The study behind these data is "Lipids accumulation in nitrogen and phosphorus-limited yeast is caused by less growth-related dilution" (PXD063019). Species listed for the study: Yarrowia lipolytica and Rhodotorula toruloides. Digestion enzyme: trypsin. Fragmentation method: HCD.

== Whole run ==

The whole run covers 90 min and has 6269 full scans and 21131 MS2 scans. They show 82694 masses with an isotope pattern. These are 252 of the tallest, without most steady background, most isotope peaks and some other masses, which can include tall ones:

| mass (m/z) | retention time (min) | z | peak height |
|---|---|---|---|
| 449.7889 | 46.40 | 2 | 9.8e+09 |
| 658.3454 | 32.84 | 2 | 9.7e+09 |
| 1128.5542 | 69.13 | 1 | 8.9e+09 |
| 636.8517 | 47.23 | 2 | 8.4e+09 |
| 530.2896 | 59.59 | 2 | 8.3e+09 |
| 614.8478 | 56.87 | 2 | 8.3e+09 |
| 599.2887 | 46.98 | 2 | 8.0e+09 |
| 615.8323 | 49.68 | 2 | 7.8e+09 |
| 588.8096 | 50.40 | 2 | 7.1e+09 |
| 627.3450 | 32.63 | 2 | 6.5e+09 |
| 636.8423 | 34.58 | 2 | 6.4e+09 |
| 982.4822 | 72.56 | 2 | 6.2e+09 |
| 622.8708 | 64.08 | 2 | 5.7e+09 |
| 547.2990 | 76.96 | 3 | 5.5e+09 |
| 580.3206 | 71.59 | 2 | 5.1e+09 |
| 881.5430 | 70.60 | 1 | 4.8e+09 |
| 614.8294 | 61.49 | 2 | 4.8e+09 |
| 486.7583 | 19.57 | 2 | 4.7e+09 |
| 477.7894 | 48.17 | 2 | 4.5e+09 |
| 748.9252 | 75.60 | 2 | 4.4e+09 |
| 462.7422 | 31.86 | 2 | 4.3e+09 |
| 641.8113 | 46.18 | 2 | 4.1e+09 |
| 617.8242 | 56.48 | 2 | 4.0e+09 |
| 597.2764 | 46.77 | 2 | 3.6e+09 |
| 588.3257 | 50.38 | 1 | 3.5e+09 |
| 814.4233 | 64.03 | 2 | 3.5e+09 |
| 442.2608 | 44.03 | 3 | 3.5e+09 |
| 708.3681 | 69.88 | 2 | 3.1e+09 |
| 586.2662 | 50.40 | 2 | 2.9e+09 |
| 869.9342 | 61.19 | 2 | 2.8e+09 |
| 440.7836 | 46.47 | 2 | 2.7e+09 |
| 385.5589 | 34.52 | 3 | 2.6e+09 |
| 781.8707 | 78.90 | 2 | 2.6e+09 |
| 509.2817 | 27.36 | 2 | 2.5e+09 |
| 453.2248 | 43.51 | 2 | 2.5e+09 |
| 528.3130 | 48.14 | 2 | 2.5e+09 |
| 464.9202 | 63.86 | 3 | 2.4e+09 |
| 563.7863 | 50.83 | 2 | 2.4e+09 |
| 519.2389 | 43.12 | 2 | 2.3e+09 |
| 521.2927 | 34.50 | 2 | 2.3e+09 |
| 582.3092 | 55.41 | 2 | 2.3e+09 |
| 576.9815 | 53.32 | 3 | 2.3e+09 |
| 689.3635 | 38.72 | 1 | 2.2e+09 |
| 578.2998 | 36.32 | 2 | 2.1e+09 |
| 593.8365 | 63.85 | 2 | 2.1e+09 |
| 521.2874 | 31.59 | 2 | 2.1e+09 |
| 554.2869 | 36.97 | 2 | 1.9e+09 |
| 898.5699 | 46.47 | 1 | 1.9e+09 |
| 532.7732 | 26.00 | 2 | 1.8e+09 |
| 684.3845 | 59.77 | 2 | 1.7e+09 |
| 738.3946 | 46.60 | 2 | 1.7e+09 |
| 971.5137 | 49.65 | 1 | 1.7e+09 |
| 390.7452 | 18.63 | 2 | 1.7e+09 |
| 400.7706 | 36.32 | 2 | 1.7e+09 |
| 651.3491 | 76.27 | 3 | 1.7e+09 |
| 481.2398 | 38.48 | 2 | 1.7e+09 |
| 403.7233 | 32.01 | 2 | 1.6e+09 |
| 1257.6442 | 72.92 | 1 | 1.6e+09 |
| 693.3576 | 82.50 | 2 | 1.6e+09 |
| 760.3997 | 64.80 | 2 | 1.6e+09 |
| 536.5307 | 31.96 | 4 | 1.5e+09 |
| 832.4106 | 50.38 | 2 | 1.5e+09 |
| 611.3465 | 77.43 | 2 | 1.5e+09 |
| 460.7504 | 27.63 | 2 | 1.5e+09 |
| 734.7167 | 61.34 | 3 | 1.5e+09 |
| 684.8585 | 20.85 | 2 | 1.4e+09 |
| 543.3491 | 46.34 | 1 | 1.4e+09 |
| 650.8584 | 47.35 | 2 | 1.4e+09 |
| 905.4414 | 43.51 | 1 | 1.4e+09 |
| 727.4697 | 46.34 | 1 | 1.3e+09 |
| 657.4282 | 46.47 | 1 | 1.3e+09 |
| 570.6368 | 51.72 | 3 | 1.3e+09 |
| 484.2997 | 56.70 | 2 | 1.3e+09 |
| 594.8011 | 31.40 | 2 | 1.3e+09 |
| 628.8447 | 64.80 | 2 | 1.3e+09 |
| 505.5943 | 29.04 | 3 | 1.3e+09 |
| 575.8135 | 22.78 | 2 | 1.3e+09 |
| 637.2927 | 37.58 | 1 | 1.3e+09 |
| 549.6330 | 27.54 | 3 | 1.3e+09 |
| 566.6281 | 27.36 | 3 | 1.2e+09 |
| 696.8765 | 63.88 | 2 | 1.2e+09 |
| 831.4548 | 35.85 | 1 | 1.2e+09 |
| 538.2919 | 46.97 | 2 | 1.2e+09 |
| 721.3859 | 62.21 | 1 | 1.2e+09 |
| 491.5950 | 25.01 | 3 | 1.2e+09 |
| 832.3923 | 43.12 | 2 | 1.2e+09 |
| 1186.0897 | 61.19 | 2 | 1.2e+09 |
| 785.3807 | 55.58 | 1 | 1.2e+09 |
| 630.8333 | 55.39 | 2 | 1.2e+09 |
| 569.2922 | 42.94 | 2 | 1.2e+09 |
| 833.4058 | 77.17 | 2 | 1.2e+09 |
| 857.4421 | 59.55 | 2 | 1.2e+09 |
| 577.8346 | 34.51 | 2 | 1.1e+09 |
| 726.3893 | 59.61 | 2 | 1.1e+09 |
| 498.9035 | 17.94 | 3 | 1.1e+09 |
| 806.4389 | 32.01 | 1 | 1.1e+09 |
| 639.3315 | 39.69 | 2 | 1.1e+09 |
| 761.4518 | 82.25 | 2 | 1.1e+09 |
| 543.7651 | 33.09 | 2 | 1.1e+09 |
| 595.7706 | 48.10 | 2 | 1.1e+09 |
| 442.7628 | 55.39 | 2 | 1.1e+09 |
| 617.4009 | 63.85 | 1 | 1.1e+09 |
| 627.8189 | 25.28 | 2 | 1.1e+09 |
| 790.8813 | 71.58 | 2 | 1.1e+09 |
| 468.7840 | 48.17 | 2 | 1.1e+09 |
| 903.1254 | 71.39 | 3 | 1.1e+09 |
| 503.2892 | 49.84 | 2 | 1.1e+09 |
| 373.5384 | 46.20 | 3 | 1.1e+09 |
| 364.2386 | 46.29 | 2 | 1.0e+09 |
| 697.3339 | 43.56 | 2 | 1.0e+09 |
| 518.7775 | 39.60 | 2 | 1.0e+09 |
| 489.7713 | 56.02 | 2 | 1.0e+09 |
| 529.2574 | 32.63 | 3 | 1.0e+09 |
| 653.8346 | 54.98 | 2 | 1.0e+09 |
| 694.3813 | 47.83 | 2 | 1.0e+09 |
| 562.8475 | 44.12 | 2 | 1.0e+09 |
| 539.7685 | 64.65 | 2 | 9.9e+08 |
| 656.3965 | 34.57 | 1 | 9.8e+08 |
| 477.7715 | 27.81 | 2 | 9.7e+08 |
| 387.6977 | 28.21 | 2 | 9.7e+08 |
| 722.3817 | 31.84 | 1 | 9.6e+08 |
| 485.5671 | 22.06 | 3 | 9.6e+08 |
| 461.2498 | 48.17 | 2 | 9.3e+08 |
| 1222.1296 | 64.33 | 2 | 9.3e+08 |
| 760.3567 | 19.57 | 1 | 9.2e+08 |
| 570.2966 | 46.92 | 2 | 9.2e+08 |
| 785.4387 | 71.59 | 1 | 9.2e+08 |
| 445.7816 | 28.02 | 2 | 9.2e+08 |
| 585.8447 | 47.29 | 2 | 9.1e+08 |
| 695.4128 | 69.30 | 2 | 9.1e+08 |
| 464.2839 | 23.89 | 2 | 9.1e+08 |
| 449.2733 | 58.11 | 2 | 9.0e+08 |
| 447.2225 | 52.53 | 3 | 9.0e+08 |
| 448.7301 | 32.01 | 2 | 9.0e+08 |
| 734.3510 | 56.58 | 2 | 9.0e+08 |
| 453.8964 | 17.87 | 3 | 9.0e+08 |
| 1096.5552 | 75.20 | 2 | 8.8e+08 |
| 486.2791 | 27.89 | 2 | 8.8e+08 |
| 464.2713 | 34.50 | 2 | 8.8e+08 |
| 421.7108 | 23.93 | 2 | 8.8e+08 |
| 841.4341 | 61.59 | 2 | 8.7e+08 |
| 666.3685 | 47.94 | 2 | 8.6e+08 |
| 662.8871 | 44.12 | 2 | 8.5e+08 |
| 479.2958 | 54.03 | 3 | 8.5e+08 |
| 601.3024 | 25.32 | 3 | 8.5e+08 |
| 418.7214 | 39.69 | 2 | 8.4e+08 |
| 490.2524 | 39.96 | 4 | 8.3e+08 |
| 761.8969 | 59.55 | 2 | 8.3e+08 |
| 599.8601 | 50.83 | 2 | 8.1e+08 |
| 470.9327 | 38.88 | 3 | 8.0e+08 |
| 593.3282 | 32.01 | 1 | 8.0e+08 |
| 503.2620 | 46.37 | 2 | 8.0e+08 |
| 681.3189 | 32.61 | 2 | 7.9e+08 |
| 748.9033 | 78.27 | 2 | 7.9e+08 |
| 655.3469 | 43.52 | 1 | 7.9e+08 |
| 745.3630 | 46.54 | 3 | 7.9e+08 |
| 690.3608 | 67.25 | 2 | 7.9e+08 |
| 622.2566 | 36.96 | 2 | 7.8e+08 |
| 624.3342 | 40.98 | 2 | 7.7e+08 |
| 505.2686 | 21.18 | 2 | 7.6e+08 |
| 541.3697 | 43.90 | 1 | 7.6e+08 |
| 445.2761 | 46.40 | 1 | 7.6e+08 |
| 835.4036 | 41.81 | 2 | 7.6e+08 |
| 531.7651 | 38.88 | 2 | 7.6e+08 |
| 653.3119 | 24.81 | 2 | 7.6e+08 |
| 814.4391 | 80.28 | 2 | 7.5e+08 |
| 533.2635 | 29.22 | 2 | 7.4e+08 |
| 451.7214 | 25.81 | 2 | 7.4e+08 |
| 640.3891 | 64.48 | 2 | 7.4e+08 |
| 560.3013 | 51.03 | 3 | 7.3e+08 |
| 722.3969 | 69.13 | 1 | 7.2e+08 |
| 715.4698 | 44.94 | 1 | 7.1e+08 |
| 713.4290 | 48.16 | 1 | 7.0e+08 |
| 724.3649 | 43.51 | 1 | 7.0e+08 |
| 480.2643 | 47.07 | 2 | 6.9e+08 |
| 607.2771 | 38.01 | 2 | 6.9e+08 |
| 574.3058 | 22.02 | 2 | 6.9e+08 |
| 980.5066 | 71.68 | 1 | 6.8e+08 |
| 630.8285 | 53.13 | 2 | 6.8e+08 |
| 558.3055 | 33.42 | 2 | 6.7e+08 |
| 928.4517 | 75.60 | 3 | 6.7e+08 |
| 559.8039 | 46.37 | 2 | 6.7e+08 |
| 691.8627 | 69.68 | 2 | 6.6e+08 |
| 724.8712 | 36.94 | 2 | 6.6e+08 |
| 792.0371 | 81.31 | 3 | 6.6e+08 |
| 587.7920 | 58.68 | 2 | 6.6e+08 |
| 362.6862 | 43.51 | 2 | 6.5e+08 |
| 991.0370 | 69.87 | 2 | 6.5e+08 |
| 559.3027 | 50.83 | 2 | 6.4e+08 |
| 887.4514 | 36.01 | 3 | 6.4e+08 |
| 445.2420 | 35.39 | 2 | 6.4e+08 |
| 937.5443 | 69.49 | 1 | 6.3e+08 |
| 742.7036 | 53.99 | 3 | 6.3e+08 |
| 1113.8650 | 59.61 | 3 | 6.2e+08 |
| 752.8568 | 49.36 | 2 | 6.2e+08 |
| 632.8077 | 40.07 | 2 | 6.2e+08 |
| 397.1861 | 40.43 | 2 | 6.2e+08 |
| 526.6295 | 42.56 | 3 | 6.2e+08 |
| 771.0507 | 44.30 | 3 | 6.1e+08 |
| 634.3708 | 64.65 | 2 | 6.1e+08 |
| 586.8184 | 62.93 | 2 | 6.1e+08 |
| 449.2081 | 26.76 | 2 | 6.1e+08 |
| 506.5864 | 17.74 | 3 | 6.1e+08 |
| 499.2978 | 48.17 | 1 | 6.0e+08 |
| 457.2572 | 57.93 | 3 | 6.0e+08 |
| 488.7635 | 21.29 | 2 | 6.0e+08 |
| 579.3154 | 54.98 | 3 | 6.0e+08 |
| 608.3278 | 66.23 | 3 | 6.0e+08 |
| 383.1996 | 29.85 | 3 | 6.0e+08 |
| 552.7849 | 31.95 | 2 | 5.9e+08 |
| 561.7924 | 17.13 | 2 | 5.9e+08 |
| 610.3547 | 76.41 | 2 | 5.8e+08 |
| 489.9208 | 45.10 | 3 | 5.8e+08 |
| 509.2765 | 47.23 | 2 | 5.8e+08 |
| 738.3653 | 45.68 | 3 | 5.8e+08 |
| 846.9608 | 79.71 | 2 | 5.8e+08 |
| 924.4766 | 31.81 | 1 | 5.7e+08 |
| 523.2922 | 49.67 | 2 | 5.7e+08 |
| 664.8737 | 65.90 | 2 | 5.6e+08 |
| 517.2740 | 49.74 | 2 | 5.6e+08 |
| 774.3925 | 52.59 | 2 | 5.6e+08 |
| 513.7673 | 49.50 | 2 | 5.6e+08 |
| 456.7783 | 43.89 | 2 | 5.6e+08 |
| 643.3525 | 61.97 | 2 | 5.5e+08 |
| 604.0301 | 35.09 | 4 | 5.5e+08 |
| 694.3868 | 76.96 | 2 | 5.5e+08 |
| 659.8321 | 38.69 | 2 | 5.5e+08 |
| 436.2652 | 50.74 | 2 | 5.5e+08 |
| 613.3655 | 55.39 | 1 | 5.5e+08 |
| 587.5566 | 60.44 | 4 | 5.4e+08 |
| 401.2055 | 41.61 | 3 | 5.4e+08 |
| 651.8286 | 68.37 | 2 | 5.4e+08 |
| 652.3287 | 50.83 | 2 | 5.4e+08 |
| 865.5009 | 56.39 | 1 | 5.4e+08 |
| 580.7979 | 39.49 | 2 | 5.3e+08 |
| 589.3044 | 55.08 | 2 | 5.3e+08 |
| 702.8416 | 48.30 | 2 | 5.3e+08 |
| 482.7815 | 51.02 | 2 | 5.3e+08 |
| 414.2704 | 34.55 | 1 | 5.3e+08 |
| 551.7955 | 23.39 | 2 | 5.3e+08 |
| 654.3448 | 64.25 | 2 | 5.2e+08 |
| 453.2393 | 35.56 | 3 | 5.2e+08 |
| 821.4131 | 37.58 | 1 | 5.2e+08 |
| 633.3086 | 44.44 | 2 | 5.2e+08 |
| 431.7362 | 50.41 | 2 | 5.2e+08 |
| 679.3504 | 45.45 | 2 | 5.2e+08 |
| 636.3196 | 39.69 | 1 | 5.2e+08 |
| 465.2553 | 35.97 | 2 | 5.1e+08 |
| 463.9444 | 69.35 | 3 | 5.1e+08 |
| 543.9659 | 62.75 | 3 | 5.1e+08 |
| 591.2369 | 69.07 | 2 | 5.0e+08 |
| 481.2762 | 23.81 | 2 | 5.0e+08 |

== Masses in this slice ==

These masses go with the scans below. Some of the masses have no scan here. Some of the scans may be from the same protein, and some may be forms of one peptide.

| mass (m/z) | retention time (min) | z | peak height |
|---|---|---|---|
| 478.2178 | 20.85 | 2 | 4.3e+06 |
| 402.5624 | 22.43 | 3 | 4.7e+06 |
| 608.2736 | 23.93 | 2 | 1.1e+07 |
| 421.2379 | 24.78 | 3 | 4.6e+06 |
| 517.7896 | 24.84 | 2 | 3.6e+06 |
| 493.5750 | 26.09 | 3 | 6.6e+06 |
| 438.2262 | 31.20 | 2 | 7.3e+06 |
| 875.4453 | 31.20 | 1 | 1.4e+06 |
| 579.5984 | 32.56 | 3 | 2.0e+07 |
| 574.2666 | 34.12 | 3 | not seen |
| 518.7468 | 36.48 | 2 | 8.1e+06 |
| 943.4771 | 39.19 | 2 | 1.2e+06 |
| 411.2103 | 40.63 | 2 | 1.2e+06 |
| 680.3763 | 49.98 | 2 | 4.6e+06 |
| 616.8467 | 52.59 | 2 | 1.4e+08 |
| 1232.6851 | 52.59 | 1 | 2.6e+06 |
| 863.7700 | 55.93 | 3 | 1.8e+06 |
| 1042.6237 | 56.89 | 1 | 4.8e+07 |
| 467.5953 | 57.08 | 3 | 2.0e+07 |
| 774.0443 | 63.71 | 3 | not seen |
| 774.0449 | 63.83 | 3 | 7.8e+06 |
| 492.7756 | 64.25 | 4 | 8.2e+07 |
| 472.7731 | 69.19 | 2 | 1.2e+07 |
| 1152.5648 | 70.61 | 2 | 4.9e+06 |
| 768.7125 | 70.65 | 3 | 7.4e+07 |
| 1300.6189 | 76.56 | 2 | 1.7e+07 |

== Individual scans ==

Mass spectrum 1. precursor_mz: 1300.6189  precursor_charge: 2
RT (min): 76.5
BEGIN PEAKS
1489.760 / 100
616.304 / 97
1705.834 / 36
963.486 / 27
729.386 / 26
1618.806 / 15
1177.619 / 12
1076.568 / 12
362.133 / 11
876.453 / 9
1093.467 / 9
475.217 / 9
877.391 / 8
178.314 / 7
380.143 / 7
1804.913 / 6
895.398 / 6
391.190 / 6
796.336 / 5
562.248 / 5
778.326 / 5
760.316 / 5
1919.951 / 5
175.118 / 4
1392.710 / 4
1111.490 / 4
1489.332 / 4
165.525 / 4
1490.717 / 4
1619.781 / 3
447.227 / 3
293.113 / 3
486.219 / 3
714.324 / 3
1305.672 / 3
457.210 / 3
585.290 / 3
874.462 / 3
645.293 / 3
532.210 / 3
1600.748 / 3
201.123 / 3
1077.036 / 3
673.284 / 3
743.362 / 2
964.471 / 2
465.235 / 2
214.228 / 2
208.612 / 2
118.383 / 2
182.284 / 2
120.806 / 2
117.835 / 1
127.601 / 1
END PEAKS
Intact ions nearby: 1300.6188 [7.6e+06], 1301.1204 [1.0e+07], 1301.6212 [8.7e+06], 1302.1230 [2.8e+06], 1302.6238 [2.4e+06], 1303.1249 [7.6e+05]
Top candidate: EYSISTDVSEPSQTLSFLPQSER
Chance of being right: 99%
Assignments: 175.118 is y1, 201.123 is int. SI, 293.113 is b2, 362.133 is b3-H2O, 380.143 is b3, 391.190 is y3, 475.217 is b4-H2O, 562.248 is b5-H2O, 616.304 is y5, 729.386 is y6, 778.326 is b7-H2O, 796.336 is b7, 876.453 is y7, 877.391 is b8-H2O, 895.398 is b8, 963.486 is y8, 1076.568 is y9, 1093.467 is b10-H2O, 1111.490 is b10, 1177.619 is y10, 1305.672 is y11, 1392.710 is y12, 1489.760 is y13, 1618.806 is y14, 1705.834 is y15, 1804.913 is y16, 1919.951 is y17

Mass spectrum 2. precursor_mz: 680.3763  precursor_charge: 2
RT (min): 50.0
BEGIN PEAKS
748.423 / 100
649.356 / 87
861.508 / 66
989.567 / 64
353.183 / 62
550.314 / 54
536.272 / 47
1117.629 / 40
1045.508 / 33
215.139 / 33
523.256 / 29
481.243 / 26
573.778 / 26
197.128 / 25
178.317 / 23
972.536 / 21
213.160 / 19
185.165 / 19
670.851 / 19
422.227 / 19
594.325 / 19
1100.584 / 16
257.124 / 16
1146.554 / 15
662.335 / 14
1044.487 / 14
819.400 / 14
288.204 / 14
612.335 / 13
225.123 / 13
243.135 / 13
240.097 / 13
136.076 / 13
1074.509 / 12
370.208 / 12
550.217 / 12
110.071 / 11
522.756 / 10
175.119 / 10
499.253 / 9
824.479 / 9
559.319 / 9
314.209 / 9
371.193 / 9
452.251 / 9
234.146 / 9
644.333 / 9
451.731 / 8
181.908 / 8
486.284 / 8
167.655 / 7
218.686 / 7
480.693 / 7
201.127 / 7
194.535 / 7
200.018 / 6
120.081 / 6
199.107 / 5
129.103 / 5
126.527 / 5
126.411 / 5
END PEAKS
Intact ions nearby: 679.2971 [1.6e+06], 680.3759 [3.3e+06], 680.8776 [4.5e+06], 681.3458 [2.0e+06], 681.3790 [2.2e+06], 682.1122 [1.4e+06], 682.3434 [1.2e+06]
Top candidate: EIQQLVLNSTSK
Chance of being right: 99%
Assignments: 129.103 is y1-H2O, 185.165 is int. LV-CO, 213.160 is int. LV, 215.139 is a2, 225.123 is b2-H2O, 234.146 is y2, 243.135 is b2, 257.124 is int. QQ, 353.183 is b3-H2O, 370.208 is int. IQQ, 371.193 is b3, 422.227 is y4, 481.243 is b4-H2O, 486.284 is y9-H2O++, 499.253 is b4, 536.272 is y5, 550.314 is y10-H2O++, 559.319 is y10++, 594.325 is b5-H2O, 612.335 is b5, 649.356 is y6, 748.423 is y7, 861.508 is y8, 972.536 is y9-NH3, 989.567 is y9, 1117.629 is y10

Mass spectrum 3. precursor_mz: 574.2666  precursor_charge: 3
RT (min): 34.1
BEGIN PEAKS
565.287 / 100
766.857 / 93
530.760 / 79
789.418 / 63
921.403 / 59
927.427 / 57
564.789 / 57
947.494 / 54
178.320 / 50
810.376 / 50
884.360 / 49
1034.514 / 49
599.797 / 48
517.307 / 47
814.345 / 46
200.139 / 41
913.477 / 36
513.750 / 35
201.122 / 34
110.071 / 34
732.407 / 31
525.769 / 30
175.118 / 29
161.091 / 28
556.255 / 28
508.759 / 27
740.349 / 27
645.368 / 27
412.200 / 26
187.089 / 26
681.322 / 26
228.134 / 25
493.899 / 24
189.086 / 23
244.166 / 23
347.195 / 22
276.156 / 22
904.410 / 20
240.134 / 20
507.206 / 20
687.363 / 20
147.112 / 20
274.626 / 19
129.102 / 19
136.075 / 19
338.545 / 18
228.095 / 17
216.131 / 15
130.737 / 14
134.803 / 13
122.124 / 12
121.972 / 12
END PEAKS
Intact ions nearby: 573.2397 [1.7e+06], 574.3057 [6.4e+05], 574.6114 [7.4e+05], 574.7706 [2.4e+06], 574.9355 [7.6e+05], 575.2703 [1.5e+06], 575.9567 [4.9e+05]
Top candidate: TSGNYATVIGHDADSGR
Chance of being right: 99%
Assignments: 110.071 is immonium H, 136.075 is immonium Y, 161.091 is a2, 175.118 is y1, 189.086 is b2, 228.095 is b3-H2O, 513.750 is y10++, 599.797 is y12++, 681.322 is y13++, 766.857 is y15++, 810.376 is y16++, 814.345 is y8, 927.427 is y9

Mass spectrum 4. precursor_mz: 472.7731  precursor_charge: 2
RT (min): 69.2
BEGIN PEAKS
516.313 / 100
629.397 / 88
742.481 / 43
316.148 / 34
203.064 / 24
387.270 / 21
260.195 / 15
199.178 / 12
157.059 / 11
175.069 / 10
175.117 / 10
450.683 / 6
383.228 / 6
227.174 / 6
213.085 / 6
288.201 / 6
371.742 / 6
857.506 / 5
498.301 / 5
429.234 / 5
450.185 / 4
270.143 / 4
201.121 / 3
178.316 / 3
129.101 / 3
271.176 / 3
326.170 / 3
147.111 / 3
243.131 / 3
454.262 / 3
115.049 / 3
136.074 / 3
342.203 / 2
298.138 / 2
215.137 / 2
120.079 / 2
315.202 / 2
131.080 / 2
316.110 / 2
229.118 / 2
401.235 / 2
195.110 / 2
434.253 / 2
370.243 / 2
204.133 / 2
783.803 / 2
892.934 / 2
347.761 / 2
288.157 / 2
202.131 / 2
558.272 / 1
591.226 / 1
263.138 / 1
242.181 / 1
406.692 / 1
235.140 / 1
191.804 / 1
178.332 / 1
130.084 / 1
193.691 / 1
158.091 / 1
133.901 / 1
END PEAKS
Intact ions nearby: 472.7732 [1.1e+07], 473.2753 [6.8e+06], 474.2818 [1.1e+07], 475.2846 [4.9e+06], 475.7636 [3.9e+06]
Top candidate: SDLLEVLR
Chance of being right: 98%
Assignments: 158.091 is y1-NH3, 175.069 is a2, 175.117 is y1, 199.178 is int. LL-CO, 201.121 is int. DL-CO, 203.064 is b2, 215.137 is int. LE-CO, 227.174 is int. LL, 229.118 is int. DL, 243.131 is int. LE, 271.176 is y2-NH3, 288.157 is a3, 288.201 is y2, 298.138 is b3-H2O, 315.202 is y5++, 316.148 is b3, 342.203 is int. DLL, 370.243 is y3-NH3, 371.742 is y6++, 387.270 is y3, 401.235 is a4, 429.234 is b4, 498.301 is y4-H2O, 516.313 is y4, 558.272 is b5, 629.397 is y5, 742.481 is y6, 857.506 is y7

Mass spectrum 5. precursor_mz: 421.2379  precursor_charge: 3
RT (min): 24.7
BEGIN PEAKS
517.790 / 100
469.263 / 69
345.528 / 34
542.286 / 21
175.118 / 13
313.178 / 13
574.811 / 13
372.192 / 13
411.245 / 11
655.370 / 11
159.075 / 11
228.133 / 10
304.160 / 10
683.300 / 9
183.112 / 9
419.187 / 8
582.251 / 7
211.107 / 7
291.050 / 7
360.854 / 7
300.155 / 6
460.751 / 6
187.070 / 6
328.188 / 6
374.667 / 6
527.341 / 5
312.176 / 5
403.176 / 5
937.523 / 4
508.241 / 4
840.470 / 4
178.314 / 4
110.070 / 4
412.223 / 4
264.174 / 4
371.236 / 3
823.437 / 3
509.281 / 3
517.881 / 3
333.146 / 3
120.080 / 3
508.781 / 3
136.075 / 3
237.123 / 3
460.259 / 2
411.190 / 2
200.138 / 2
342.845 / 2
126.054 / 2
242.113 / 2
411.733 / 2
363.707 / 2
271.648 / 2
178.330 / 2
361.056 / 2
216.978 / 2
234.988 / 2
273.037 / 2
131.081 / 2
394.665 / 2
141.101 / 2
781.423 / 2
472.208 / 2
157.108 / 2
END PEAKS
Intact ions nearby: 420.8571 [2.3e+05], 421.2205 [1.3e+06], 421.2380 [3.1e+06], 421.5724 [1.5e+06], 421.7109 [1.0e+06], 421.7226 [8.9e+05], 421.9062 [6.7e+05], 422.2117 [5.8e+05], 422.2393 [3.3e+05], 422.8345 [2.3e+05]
Top candidate: INPPPTDRPVR
Chance of being right: 99%
Assignments: 157.108 is y1-H2O, 175.118 is y1, 200.138 is a2, 211.107 is b2-NH3, 228.133 is b2, 264.174 is y4++, 313.178 is y5-NH3++, 345.528 is y9+++, 371.236 is y3, 411.733 is y7-H2O++, 412.223 is y7-NH3++, 460.259 is y8-H2O++, 460.751 is y8-NH3++, 469.263 is y8++, 508.241 is int. PPPTD, 508.781 is y9-H2O++, 509.281 is y9-NH3++, 517.790 is y9++, 527.341 is y4, 574.811 is y10++, 823.437 is y7-NH3, 840.470 is y7, 937.523 is y8

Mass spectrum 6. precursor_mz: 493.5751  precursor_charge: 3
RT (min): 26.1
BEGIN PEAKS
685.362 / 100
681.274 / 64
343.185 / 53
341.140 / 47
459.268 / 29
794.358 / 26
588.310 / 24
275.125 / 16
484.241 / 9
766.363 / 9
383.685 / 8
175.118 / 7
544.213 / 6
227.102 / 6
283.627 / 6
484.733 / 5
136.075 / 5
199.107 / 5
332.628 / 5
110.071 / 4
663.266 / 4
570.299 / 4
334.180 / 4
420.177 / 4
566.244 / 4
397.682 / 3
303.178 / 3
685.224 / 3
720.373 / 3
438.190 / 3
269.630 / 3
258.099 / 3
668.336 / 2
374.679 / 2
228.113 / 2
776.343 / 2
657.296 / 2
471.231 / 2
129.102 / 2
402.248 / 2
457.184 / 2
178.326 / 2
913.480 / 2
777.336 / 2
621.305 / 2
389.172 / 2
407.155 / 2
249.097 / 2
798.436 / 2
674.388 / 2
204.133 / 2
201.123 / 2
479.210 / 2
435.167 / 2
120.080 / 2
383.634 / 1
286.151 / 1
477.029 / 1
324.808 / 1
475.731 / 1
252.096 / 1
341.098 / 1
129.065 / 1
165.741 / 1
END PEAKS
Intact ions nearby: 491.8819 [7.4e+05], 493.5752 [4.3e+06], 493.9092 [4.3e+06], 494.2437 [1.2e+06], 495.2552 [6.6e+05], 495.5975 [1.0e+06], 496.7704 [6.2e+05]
Top candidate: HHYQDLPEGVQR
Chance of being right: 99%
Assignments: 110.071 is immonium H, 136.075 is immonium Y, 175.118 is y1, 199.107 is int. PE-CO, 227.102 is int. PE, 275.125 is b2, 283.627 is b4++, 286.151 is y2-NH3, 303.178 is y2, 332.628 is b5-NH3++, 334.180 is y6-H2O++, 341.140 is b5++, 343.185 is y6++, 389.172 is b6-NH3++, 397.682 is b6++, 402.248 is y3, 407.155 is int. YQD, 420.177 is b3-H2O, 438.190 is b3, 459.268 is y4, 544.213 is int. HYQD, 566.244 is b4, 570.299 is y5-H2O, 588.310 is y5, 663.266 is b5-H2O, 668.336 is y6-NH3, 681.274 is b5, 685.362 is y6, 766.363 is a6, 776.343 is b6-H2O, 777.336 is b6-NH3, 794.358 is b6, 913.480 is y8

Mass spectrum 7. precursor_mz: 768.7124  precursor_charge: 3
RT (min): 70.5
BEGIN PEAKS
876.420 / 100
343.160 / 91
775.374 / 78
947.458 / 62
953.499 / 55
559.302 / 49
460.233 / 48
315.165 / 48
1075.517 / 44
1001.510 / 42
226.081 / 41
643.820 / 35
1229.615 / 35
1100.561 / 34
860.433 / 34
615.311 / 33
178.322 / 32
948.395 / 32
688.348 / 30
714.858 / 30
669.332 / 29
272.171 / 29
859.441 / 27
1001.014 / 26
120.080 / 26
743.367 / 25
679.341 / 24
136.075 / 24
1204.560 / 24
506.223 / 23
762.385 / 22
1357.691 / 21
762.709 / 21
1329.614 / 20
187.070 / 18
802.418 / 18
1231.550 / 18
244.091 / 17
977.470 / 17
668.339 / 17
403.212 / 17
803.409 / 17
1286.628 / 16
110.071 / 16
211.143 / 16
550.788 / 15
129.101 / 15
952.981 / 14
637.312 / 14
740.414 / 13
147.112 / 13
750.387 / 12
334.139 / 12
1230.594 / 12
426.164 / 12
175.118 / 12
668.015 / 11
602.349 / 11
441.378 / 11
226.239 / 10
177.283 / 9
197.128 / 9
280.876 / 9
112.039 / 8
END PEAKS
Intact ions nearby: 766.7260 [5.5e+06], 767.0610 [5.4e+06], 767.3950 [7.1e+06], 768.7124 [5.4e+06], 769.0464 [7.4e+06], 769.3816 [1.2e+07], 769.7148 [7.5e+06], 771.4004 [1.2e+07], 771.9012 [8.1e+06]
Top candidate: GEATDRLPLFEGAATSEVGMPR
Chance of being right: 99%
Assignments: 120.080 is immonium F, 175.118 is y1, 187.070 is b2, 211.143 is int. LP, 272.171 is y2, 334.139 is int. FEG, 403.212 is y3, 460.233 is y4, 550.788 is b10++, 559.302 is y5, 615.311 is b11++, 643.820 is b12++, 679.341 is b13++, 688.348 is y6, 714.858 is b14++, 743.367 is b7, 762.709 is prec-H2O+++, 775.374 is y7, 876.420 is y8, 947.458 is y9, 953.499 is b9, 1075.517 is y11, 1100.561 is b10, 1204.560 is y12, 1229.615 is b11, 1286.628 is b12

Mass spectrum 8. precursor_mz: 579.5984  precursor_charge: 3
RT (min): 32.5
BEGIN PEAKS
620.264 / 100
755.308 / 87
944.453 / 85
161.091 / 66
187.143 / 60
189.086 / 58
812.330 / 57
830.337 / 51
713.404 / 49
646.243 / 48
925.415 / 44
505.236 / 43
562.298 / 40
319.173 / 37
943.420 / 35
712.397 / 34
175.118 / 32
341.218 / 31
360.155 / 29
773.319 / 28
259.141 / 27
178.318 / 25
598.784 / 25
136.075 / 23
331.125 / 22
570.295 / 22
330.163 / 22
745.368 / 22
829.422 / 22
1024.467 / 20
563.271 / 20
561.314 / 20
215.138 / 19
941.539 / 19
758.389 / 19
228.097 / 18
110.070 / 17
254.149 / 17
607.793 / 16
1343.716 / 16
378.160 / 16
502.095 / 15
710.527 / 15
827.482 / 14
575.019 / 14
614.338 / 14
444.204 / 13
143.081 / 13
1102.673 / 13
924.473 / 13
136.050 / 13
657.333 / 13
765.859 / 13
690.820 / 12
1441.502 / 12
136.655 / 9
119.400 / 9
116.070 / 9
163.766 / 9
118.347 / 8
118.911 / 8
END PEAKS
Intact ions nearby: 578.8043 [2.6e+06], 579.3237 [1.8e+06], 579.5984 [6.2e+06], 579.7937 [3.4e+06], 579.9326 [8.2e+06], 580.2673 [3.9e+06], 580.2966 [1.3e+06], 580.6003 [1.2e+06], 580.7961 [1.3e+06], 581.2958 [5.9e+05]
Compared with scan 3, this peptide measures about 16.00 Da heavier. The peaks in common include that scan's b2 and y1. Moved by the same mass, divided by the ion's charge: that scan's y8 to 830.337, y9 to 943.420, y12++ to 607.793.
Top candidate: TSGNYATVIGH[+15.9949]DADSGR
Chance of being right: 75%
Alternative assignments: none of these (25%)
Assignments: 110.070 is immonium H, 136.075 is immonium Y, 161.091 is a2, 175.118 is y1, 189.086 is b2, 228.097 is b3-H2O, 319.173 is y3, 331.125 is int. ADSG, 360.155 is b4, 378.160 is y7-H2O++, 505.236 is y5, 563.271 is y11-H2O++, 598.784 is y12-H2O++, 607.793 is y12++, 620.264 is y6, 755.308 is y7-H2O, 765.859 is y15-H2O++, 773.319 is y7, 812.330 is y8-H2O, 830.337 is y8, 925.415 is y9-H2O, 943.420 is y9, 1024.467 is y10-H2O

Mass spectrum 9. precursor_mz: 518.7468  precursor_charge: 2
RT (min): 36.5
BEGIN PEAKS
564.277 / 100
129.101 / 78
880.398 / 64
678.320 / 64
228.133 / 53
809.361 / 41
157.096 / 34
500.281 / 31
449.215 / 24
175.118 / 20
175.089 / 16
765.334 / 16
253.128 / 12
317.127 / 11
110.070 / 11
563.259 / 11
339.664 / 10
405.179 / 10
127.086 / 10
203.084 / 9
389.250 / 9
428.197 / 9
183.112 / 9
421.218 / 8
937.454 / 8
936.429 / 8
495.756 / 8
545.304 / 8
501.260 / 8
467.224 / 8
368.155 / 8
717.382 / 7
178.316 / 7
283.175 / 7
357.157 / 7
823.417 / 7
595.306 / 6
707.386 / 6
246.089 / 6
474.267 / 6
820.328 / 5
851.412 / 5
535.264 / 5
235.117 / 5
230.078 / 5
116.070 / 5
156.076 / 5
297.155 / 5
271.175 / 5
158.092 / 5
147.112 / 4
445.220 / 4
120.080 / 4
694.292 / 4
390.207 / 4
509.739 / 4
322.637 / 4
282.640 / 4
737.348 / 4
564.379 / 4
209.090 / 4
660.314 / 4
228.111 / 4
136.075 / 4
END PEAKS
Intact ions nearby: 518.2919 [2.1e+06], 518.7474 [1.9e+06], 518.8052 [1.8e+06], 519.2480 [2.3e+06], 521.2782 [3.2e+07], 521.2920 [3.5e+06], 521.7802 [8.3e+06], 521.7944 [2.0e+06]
Top candidate: GVAMNPVDHP
Chance of being right: 99%
Assignments: 110.070 is immonium H, 116.070 is y1, 129.101 is a2, 157.096 is b2, 175.089 is int. AM-CO, 203.084 is int. AM, 228.133 is b3, 235.117 is y2-H2O, 246.089 is int. MN, 253.128 is y2, 282.640 is y5++, 317.127 is int. AMN, 339.664 is y6++, 368.155 is y3, 405.179 is y7++, 449.215 is y4-H2O, 467.224 is y4, 509.739 is prec-H2O++, 564.277 is y5, 660.314 is y6-H2O, 678.320 is y6, 809.361 is y7, 880.398 is y8

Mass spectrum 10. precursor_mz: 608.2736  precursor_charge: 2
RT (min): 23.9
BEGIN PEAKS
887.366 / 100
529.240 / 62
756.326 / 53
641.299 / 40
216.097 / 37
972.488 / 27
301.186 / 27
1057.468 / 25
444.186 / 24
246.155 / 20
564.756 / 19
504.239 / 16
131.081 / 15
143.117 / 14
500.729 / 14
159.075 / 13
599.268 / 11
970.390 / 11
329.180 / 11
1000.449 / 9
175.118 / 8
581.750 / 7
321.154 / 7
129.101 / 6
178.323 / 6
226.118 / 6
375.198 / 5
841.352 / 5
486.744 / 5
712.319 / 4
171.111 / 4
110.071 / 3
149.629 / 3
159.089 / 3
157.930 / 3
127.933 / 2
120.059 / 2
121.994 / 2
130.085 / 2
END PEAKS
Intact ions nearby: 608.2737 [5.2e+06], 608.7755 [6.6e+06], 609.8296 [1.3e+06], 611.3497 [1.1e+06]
Top candidate: SAGIMDHEEAR
Chance of being right: 99%
Assignments: 110.071 is immonium H, 131.081 is a2, 143.117 is int. GI-CO, 159.075 is b2, 171.111 is int. GI, 175.118 is y1, 216.097 is b3, 246.155 is y2, 301.186 is a4, 321.154 is y5++, 329.180 is b4, 375.198 is y3, 444.186 is y7++, 500.729 is y8++, 504.239 is y4, 529.240 is y9++, 564.756 is y10++, 599.268 is prec-H2O++, 641.299 is y5, 756.326 is y6, 841.352 is b8, 887.366 is y7, 970.390 is b9, 1000.449 is y8, 1057.468 is y9

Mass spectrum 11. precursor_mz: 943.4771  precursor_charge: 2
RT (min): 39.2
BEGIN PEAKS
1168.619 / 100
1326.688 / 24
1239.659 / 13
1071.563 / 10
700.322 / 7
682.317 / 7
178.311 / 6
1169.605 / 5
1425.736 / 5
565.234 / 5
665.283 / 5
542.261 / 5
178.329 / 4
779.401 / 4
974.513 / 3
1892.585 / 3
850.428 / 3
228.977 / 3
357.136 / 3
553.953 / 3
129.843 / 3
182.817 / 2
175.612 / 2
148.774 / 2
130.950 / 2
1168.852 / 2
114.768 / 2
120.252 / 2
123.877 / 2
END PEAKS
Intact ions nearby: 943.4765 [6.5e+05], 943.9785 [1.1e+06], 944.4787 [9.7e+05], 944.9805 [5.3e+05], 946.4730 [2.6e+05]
Top candidate: TNGTSVSAPPPAESSIATAK
Chance of being right: 90%
Assignments: 357.136 is b4-NH3, 542.261 is b6-H2O, 700.322 is b8-H2O, 974.513 is y10, 1071.563 is y11, 1168.619 is y12, 1239.659 is y13, 1326.688 is y14

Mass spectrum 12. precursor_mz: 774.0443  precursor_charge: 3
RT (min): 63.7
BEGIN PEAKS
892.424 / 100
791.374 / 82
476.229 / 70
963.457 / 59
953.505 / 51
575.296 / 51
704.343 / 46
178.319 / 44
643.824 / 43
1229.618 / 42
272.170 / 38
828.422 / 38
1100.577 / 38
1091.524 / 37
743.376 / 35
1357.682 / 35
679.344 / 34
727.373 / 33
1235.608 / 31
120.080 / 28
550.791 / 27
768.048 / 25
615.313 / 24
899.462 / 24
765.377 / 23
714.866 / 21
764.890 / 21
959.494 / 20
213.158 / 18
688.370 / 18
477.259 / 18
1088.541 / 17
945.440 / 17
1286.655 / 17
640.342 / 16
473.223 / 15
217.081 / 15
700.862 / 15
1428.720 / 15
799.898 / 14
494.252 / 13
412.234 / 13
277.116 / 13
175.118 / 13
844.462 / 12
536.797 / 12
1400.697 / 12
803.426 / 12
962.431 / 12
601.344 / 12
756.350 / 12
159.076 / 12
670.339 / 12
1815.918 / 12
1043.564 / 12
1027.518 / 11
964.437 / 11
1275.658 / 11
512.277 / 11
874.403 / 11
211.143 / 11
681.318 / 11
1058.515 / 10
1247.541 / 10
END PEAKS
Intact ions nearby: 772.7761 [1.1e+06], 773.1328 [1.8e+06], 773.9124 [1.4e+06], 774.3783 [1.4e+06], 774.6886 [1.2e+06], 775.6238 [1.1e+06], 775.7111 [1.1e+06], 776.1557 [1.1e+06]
Against scan 7, this peptide measures about 16.00 Da heavier. Recurring here: scan 7's b11, b11++, b12, b12++, b13++, b14++, y1 and y2. Moved by the same mass: scan 7's y4 to 476.229, y5 to 575.296, y6 to 704.343, y7 to 791.374, y8 to 892.424.
Top candidate: GEATDRLPLFEGAATSEVGM[+15.9949]PR
Chance of being right: 99%
Assignments: 120.080 is immonium F, 159.076 is a2, 175.118 is y1, 211.143 is int. LP, 217.081 is int. TD, 272.170 is y2, 412.234 is y4-CH4SO, 473.223 is y9-H2O++, 476.229 is y4, 477.259 is b9++, 550.791 is b10++, 575.296 is y5, 615.313 is b11++, 640.342 is y6-CH4SO, 643.824 is b12++, 670.339 is b13-H2O++, 679.344 is b13++, 704.343 is y6, 714.866 is b14++, 727.373 is y7-CH4SO, 743.376 is b7, 765.377 is b15++, 768.048 is prec-H2O+++, 791.374 is y7, 799.898 is b16-H2O++, 828.422 is y8-CH4SO, 874.403 is y8-H2O, 892.424 is y8, 899.462 is y9-CH4SO, 945.440 is y9-H2O, 953.505 is b9, 963.457 is y9, 1027.518 is y11-CH4SO, 1058.515 is y20-H2O++, 1091.524 is y11, 1100.577 is b10, 1229.618 is b11, 1286.655 is b12, 1357.682 is b13, 1428.720 is b14

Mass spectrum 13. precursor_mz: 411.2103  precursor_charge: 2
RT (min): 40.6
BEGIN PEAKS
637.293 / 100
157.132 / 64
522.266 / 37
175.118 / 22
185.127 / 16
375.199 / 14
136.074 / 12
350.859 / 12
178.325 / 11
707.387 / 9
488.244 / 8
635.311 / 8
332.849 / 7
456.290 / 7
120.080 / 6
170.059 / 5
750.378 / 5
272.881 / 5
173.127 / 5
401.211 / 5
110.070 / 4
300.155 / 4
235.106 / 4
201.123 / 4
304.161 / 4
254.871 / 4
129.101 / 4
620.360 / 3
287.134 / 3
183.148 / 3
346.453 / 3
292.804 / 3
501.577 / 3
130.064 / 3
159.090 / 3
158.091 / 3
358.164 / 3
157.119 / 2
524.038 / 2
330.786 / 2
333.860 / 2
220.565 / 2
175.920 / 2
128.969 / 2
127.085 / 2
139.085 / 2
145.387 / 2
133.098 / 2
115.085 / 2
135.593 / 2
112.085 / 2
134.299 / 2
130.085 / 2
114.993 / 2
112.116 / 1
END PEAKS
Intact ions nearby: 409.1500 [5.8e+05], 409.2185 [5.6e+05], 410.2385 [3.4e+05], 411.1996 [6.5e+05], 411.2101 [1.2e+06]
Top candidate: ALDFAER
Chance of being right: 95%
Assignments: 112.085 is immonium R-NH3, 120.080 is immonium F, 157.132 is a2, 158.091 is y1-NH3, 175.118 is y1, 185.127 is b2, 287.134 is y2-NH3, 300.155 is b3, 304.161 is y2, 375.199 is y3, 522.266 is y4, 637.293 is y5, 750.378 is y6

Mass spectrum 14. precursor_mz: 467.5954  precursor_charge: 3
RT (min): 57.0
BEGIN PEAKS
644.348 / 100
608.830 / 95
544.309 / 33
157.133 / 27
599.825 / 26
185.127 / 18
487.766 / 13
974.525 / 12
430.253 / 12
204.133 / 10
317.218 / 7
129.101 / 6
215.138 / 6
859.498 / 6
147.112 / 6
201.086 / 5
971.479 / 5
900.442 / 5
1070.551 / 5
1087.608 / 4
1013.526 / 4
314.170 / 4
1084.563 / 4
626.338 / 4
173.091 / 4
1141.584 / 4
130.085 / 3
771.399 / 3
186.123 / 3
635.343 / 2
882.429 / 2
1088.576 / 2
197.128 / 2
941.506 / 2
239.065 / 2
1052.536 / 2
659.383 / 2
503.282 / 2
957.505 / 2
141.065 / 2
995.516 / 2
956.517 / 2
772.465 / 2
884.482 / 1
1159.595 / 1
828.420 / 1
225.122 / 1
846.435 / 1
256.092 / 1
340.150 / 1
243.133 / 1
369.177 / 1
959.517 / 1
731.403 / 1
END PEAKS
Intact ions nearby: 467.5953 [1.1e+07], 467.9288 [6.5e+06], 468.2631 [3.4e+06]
Top candidate: LAELDSLRGELGK
Chance of being right: 99%
Assignments: 129.101 is y1-H2O, 130.085 is y1-NH3, 147.112 is y1, 157.133 is a2, 173.091 is int. AE-CO, 185.127 is b2, 186.123 is y2-H2O, 201.086 is int. AE, 204.133 is y2, 215.138 is int. EL-CO, 225.122 is int. EL-H2O, 243.133 is int. EL, 314.170 is b3, 317.218 is y3, 430.253 is y8++, 487.766 is y9++, 503.282 is y5, 544.309 is y10++, 599.825 is y11-H2O++, 608.830 is y11++, 635.343 is y12-H2O++, 644.348 is y12++, 659.383 is y6, 772.465 is y7, 859.498 is y8, 956.517 is y9-H2O, 957.505 is y9-NH3, 974.525 is y9, 1084.563 is b10, 1087.608 is y10

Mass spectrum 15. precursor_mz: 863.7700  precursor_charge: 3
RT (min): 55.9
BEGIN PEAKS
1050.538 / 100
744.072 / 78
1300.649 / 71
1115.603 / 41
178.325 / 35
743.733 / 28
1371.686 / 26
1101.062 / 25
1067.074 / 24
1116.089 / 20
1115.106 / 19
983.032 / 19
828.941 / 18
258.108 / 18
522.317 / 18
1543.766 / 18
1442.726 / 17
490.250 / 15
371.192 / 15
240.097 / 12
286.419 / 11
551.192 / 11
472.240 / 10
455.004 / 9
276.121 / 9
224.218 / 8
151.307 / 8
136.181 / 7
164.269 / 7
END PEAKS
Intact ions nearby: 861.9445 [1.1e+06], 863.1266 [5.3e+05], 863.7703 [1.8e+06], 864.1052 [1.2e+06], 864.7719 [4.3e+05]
Top candidate: SSTITPSSATLTAAPSSSHLSIDTTR
Chance of being right: 90%
Assignments: 258.108 is b3-H2O, 276.121 is b3, 371.192 is b4-H2O, 472.240 is b5-H2O, 490.250 is b5, 828.941 is y16++, 1050.538 is y21++, 1101.062 is y22++, 1300.649 is y12, 1371.686 is y13, 1442.726 is y14, 1543.766 is y15

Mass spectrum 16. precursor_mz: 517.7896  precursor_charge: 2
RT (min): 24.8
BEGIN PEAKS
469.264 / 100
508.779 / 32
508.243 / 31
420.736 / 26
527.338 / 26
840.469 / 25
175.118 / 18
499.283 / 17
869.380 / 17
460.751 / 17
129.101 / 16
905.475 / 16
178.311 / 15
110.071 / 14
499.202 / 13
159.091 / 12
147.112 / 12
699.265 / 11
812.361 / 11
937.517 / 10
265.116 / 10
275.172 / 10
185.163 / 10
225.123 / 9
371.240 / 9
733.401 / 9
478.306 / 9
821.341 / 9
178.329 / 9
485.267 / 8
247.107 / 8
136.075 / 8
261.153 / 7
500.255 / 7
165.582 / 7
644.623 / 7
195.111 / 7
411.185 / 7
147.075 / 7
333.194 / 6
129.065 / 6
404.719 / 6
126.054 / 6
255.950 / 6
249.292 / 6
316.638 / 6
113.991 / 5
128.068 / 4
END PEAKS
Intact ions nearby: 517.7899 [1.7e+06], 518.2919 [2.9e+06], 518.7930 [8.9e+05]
Relative to scan 5, the neutral mass is about 227.13 Da lighter. Recurring here: that scan's y1, y3, y4, y7, y8 and y8++.
Top candidate: PPPTDRPVR
Chance of being right: 95%
Assignments: 175.118 is y1, 195.111 is b2, 371.240 is y3, 411.185 is int. PPTD, 420.736 is y7++, 460.751 is y8-NH3++, 469.264 is y8++, 508.243 is b5, 508.779 is prec-H2O++, 527.338 is y4, 840.469 is y7, 937.517 is y8

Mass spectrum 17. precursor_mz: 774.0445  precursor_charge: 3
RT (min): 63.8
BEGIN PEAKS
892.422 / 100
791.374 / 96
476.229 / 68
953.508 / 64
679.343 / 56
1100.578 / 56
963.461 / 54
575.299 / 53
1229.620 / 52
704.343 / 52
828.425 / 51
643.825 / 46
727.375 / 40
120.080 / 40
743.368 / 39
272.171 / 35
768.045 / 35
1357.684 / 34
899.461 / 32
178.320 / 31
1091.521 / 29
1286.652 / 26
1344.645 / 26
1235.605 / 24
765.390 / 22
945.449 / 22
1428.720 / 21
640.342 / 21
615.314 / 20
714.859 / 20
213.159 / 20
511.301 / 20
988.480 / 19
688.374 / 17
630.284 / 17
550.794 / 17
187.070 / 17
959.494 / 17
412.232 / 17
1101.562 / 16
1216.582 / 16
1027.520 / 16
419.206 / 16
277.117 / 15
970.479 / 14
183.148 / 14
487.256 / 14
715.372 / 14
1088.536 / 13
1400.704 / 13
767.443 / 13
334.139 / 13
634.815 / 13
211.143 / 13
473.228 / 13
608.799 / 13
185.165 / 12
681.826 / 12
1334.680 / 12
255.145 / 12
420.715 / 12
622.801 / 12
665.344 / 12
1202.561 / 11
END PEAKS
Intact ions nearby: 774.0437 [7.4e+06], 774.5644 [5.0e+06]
The same precursor as scan 12 and at about the same time. The peaks in common include that scan's y2, y4, y5, y6, y7, y8, y9 and y11.
Top candidate: GEATDRLPLFEGAATSEVGM[+15.9949]PR
Chance of being right: 99%
Assignments: 120.080 is immonium F, 183.148 is int. LP-CO, 187.070 is b2, 211.143 is int. LP, 255.145 is y2-NH3, 272.171 is y2, 277.117 is int. FE, 334.139 is int. FEG, 412.232 is y4-CH4SO, 419.206 is y3, 420.715 is b8++, 473.228 is y9-H2O++, 476.229 is y4, 487.256 is int. PLFE, 511.301 is y5-CH4SO, 550.794 is b10++, 575.299 is y5, 615.314 is b11++, 630.284 is b6, 634.815 is b12-H2O++, 640.342 is y6-CH4SO, 643.825 is b12++, 679.343 is b13++, 704.343 is y6, 714.859 is b14++, 715.372 is a7, 727.375 is y7-CH4SO, 743.368 is b7, 765.390 is b15++, 768.045 is prec-H2O+++, 791.374 is y7, 828.425 is y8-CH4SO, 892.422 is y8, 899.461 is y9-CH4SO, 945.449 is y9-H2O, 953.508 is b9, 963.461 is y9, 1027.520 is y11-CH4SO, 1091.521 is y11, 1100.578 is b10, 1202.561 is y12-H2O, 1229.620 is b11, 1286.652 is b12, 1357.684 is b13, 1428.720 is b14

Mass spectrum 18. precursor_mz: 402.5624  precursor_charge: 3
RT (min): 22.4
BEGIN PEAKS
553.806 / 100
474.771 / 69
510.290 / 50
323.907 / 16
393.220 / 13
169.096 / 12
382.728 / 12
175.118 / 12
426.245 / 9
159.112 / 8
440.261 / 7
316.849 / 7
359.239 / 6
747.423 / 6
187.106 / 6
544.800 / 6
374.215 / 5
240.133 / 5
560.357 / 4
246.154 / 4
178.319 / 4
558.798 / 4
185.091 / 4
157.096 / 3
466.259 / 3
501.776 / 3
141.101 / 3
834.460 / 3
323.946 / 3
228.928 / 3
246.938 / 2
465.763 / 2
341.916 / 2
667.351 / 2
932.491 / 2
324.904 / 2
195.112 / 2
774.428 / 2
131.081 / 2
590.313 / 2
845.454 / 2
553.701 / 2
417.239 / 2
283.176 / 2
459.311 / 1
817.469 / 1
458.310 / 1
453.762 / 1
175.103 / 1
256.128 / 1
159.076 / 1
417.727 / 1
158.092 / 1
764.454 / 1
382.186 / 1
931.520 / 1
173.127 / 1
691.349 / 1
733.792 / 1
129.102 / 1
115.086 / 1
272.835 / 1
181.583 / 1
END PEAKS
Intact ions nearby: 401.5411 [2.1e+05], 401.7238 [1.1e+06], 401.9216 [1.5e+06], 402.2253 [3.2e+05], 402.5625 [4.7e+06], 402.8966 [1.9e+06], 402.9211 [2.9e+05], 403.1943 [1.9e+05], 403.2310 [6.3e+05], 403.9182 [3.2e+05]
Top candidate: VSAPSPARPPAR
Chance of being right: 99%
Assignments: 131.081 is int. SA-CO, 157.096 is int. PS-CO, 158.092 is y1-NH3, 159.076 is int. SA, 159.112 is a2, 169.096 is b2-H2O, 175.118 is y1, 185.091 is int. PS, 187.106 is b2, 195.112 is int. PP, 240.133 is b3-H2O, 246.154 is y2, 256.128 is int. SAP, 316.849 is y9+++, 374.215 is y7-NH3++, 382.728 is y7++, 417.239 is y8-H2O++, 426.245 is y8++, 440.261 is y4, 465.763 is y9-H2O++, 466.259 is y9-NH3++, 474.771 is y9++, 501.776 is y10-NH3++, 510.290 is y10++, 544.800 is y11-H2O++, 553.806 is y11++, 747.423 is y7-NH3, 764.454 is y7, 834.460 is y8-NH3, 845.454 is b9-H2O

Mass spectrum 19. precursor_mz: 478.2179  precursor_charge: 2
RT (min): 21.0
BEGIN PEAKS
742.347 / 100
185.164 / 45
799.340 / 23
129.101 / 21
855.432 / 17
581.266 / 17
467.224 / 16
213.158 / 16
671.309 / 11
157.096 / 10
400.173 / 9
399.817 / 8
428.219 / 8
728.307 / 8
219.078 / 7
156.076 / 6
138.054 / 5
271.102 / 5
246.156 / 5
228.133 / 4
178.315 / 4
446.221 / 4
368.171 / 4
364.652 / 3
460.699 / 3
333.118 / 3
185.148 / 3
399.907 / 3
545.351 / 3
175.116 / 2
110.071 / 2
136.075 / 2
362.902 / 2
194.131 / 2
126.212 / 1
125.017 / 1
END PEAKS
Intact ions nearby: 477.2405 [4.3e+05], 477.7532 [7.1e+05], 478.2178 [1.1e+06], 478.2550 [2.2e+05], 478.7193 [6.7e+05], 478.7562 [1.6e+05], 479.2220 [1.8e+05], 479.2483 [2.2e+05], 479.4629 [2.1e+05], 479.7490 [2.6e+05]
Relative to scan 9, this peptide measures about 81.06 Da lighter. Shared peaks include that scan's b2 and b3. Shifted by that mass, divided by the ion's charge: scan 9's y7 to 728.307 (y6 here), y7++ to 364.652 (y6++ here), y8 to 799.340 (y7 here).
Top candidate: GVAM[+15.9949]NPVDH
Chance of being right: 99%
Assignments: 110.071 is immonium H, 129.101 is a2, 156.076 is y1, 157.096 is b2, 228.133 is b3, 271.102 is y2, 364.652 is y6++, 368.171 is y7-CH4SO++, 400.173 is y7++, 446.221 is prec-CH4SO++, 467.224 is y4, 581.266 is y5, 728.307 is y6, 799.340 is y7

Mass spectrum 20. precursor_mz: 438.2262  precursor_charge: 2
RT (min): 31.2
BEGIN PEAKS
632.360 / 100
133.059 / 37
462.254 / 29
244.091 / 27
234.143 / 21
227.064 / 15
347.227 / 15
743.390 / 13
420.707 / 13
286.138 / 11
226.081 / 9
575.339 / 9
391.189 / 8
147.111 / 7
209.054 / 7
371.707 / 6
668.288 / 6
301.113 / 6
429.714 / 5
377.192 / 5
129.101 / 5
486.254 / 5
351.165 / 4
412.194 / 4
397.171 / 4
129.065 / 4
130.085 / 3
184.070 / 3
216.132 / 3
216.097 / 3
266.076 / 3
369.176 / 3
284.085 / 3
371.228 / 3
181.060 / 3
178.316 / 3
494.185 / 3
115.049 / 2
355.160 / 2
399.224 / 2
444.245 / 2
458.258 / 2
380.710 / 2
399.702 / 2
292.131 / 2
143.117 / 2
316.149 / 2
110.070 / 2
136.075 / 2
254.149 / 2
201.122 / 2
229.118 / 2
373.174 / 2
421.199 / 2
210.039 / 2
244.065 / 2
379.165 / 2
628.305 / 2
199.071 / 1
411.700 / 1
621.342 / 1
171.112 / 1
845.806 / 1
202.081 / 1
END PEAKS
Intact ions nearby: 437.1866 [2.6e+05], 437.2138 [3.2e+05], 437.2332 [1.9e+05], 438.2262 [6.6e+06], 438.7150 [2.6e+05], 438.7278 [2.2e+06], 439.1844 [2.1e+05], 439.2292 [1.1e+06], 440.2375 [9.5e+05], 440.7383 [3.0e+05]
Top candidate: DQGIDLSK
Chance of being right: 98%
Assignments: 129.101 is y1-H2O, 130.085 is y1-NH3, 143.117 is int. GI-CO, 147.111 is y1, 171.112 is int. GI, 201.122 is int. LS, 216.097 is a2, 216.132 is y2-H2O, 226.081 is b2-H2O, 227.064 is b2-NH3, 229.118 is int. ID, 234.143 is y2, 244.091 is b2, 284.085 is b3-NH3, 286.138 is int. GID, 301.113 is b3, 316.149 is int. DLS, 347.227 is y3, 371.707 is y7-H2O++, 380.710 is y7++, 397.171 is b4-NH3, 399.224 is int. GIDL, 429.714 is prec-NH3++, 444.245 is y4-H2O, 462.254 is y4, 575.339 is y5, 632.360 is y6, 743.390 is y7-NH3

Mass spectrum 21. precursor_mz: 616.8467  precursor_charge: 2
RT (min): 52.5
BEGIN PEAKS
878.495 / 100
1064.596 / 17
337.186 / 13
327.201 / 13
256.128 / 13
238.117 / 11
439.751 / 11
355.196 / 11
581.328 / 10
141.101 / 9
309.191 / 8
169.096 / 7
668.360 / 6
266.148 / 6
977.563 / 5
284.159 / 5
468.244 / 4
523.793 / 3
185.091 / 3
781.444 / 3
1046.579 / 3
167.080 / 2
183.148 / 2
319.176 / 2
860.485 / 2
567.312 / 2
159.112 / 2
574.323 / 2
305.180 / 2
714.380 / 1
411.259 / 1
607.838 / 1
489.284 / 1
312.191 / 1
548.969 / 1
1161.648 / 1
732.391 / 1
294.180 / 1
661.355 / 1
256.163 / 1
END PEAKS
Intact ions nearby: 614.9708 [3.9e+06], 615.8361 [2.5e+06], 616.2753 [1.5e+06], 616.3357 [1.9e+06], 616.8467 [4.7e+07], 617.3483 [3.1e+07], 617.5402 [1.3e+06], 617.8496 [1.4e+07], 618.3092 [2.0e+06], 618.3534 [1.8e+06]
Top candidate: APSVPITVYSAK
Chance of being right: 90%
Alternative assignments: APSVPLTVYSAK (5%)
These differ only by I and L, which have the same mass.
Assignments (first sequence): 141.101 is a2, 167.080 is int. PS-H2O, 169.096 is b2, 185.091 is int. PS, 238.117 is b3-H2O, 256.128 is b3, 266.148 is int. PSV-H2O, 284.159 is int. PSV, 294.180 is int. PIT-H2O, 305.180 is y3, 312.191 is int. PIT, 327.201 is a4, 337.186 is b4-H2O, 355.196 is b4, 411.259 is int. VPIT, 439.751 is y8++, 468.244 is y4, 489.284 is y9++, 523.793 is y10-H2O++, 567.312 is y5, 574.323 is int. PITVY, 581.328 is y11++, 607.838 is prec-H2O++, 661.355 is int. PITVYS, 668.360 is y6, 781.444 is y7, 860.485 is y8-H2O, 878.495 is y8, 977.563 is y9, 1046.579 is y10-H2O, 1064.596 is y10, 1161.648 is y11

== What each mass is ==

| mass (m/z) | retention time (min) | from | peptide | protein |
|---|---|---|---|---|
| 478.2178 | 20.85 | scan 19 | GVAM[+15.9949]NPVDH | 60S ribosomal protein L2 (A0A061BIG9) |
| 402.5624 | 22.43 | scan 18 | VSAPSPARPPAR | FGENESH: predicted gene_6.501 protein (A0A0K3CFH7) |
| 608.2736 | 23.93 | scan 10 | SAGIMDHEEAR | RHTO0S06e05842g1_1 (A0A061AX20) |
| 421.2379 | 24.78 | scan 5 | INPPPTDRPVR | choline-phosphate cytidylyltransferase (A0A0K3CL76) |
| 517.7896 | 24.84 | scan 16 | PPPTDRPVR | choline-phosphate cytidylyltransferase (A0A0K3CL76) |
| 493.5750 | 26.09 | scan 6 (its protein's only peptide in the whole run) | HHYQDLPEGVQR | non-specific serine/threonine protein kinase (A0A0K3CCE8) (rests on one peptide) |
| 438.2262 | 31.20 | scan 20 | DQGIDLSK | a variant or close relative of choline-phosphate cytidylyltransferase (A0A0K3CL76) |
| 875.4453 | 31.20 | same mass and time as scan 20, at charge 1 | DQGIDLSK | a variant or close relative of choline-phosphate cytidylyltransferase (A0A0K3CL76) |
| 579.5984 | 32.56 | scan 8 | TSGNYATVIGH[+15.9949]DADSGR (uncertain) | 60S ribosomal protein L2 (A0A061BIG9), if the peptide is right |
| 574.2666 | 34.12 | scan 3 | TSGNYATVIGHDADSGR | 60S ribosomal protein L2 (A0A061BIG9) |
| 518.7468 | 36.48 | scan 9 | GVAMNPVDHP | 60S ribosomal protein L2 (A0A061BIG9) |
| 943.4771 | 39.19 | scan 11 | TNGTSVSAPPPAESSIATAK | FGENESH: predicted gene_6.501 protein (A0A0K3CFH7) |
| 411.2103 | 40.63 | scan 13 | ALDFAER | 60S ribosomal protein L2 (A0A061BIG9) |
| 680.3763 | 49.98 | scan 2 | EIQQLVLNSTSK | Uncharacterized protein (A0A2T0AHA1) |
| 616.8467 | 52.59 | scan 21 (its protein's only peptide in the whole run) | APSVPITVYSAK | Glutathione S-transferase (A0A2T0AH77) (rests on one peptide) |
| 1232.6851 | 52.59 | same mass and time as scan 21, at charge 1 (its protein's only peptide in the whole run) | APSVPITVYSAK | Glutathione S-transferase (A0A2T0AH77) (rests on one peptide) |
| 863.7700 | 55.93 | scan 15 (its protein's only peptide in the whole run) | SSTITPSSATLTAAPSSSHLSIDTTR | Uncharacterized protein (A0A2T0AGG8) (rests on one peptide) |
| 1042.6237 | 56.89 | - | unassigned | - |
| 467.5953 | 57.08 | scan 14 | LAELDSLRGELGK | Uncharacterized protein (A0A2T0AHA1) |
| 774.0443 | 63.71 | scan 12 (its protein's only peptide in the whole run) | GEATDRLPLFEGAATSEVGM[+15.9949]PR | tRNA (guanine-N(7)-)-methyltransferase (A0A0K3CLJ5) (rests on one peptide) |
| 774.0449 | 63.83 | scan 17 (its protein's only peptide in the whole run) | GEATDRLPLFEGAATSEVGM[+15.9949]PR | tRNA (guanine-N(7)-)-methyltransferase (A0A0K3CLJ5) (rests on one peptide) |
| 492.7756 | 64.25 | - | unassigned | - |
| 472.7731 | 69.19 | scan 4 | SDLLEVLR | FGENESH: predicted gene_6.501 protein (A0A0K3CFH7) |
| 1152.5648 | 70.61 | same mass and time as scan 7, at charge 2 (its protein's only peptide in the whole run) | GEATDRLPLFEGAATSEVGMPR | tRNA (guanine-N(7)-)-methyltransferase (A0A0K3CLJ5) (rests on one peptide) |
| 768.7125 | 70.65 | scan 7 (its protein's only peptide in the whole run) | GEATDRLPLFEGAATSEVGMPR | tRNA (guanine-N(7)-)-methyltransferase (A0A0K3CLJ5) (rests on one peptide) |
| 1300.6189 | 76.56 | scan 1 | EYSISTDVSEPSQTLSFLPQSER | Uncharacterized protein (A0A2T0AHA1) |

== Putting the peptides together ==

- Scans 1, 2 and 14: 3 peptides of Uncharacterized protein (AAT19DRAFT_8469, A0A2T0AHA1). These scans cover residues 155-166, 240-262 and 788-800 of its 946 residues.
- Scans 3, 9, 13 and 19: 4 peptides of 60S ribosomal protein L2 (FGENESH: predicted gene_1.22, A0A061BIG9). These scans cover residues 30-36, 128-144 and 200-209 of its 254 residues. Scan 8 may belong here too.
- Scans 4, 11 and 18: 3 peptides of FGENESH: predicted gene_6.501 protein (FGENESH: predicted gene_6.501, A0A0K3CFH7). These scans cover residues 40-59, 199-210 and 694-701 of its 749 residues.
- Scans 5, 16 and 20: 3 peptides of choline-phosphate cytidylyltransferase (FGENESH: predicted gene_13.90, A0A0K3CL76) or of its close relatives.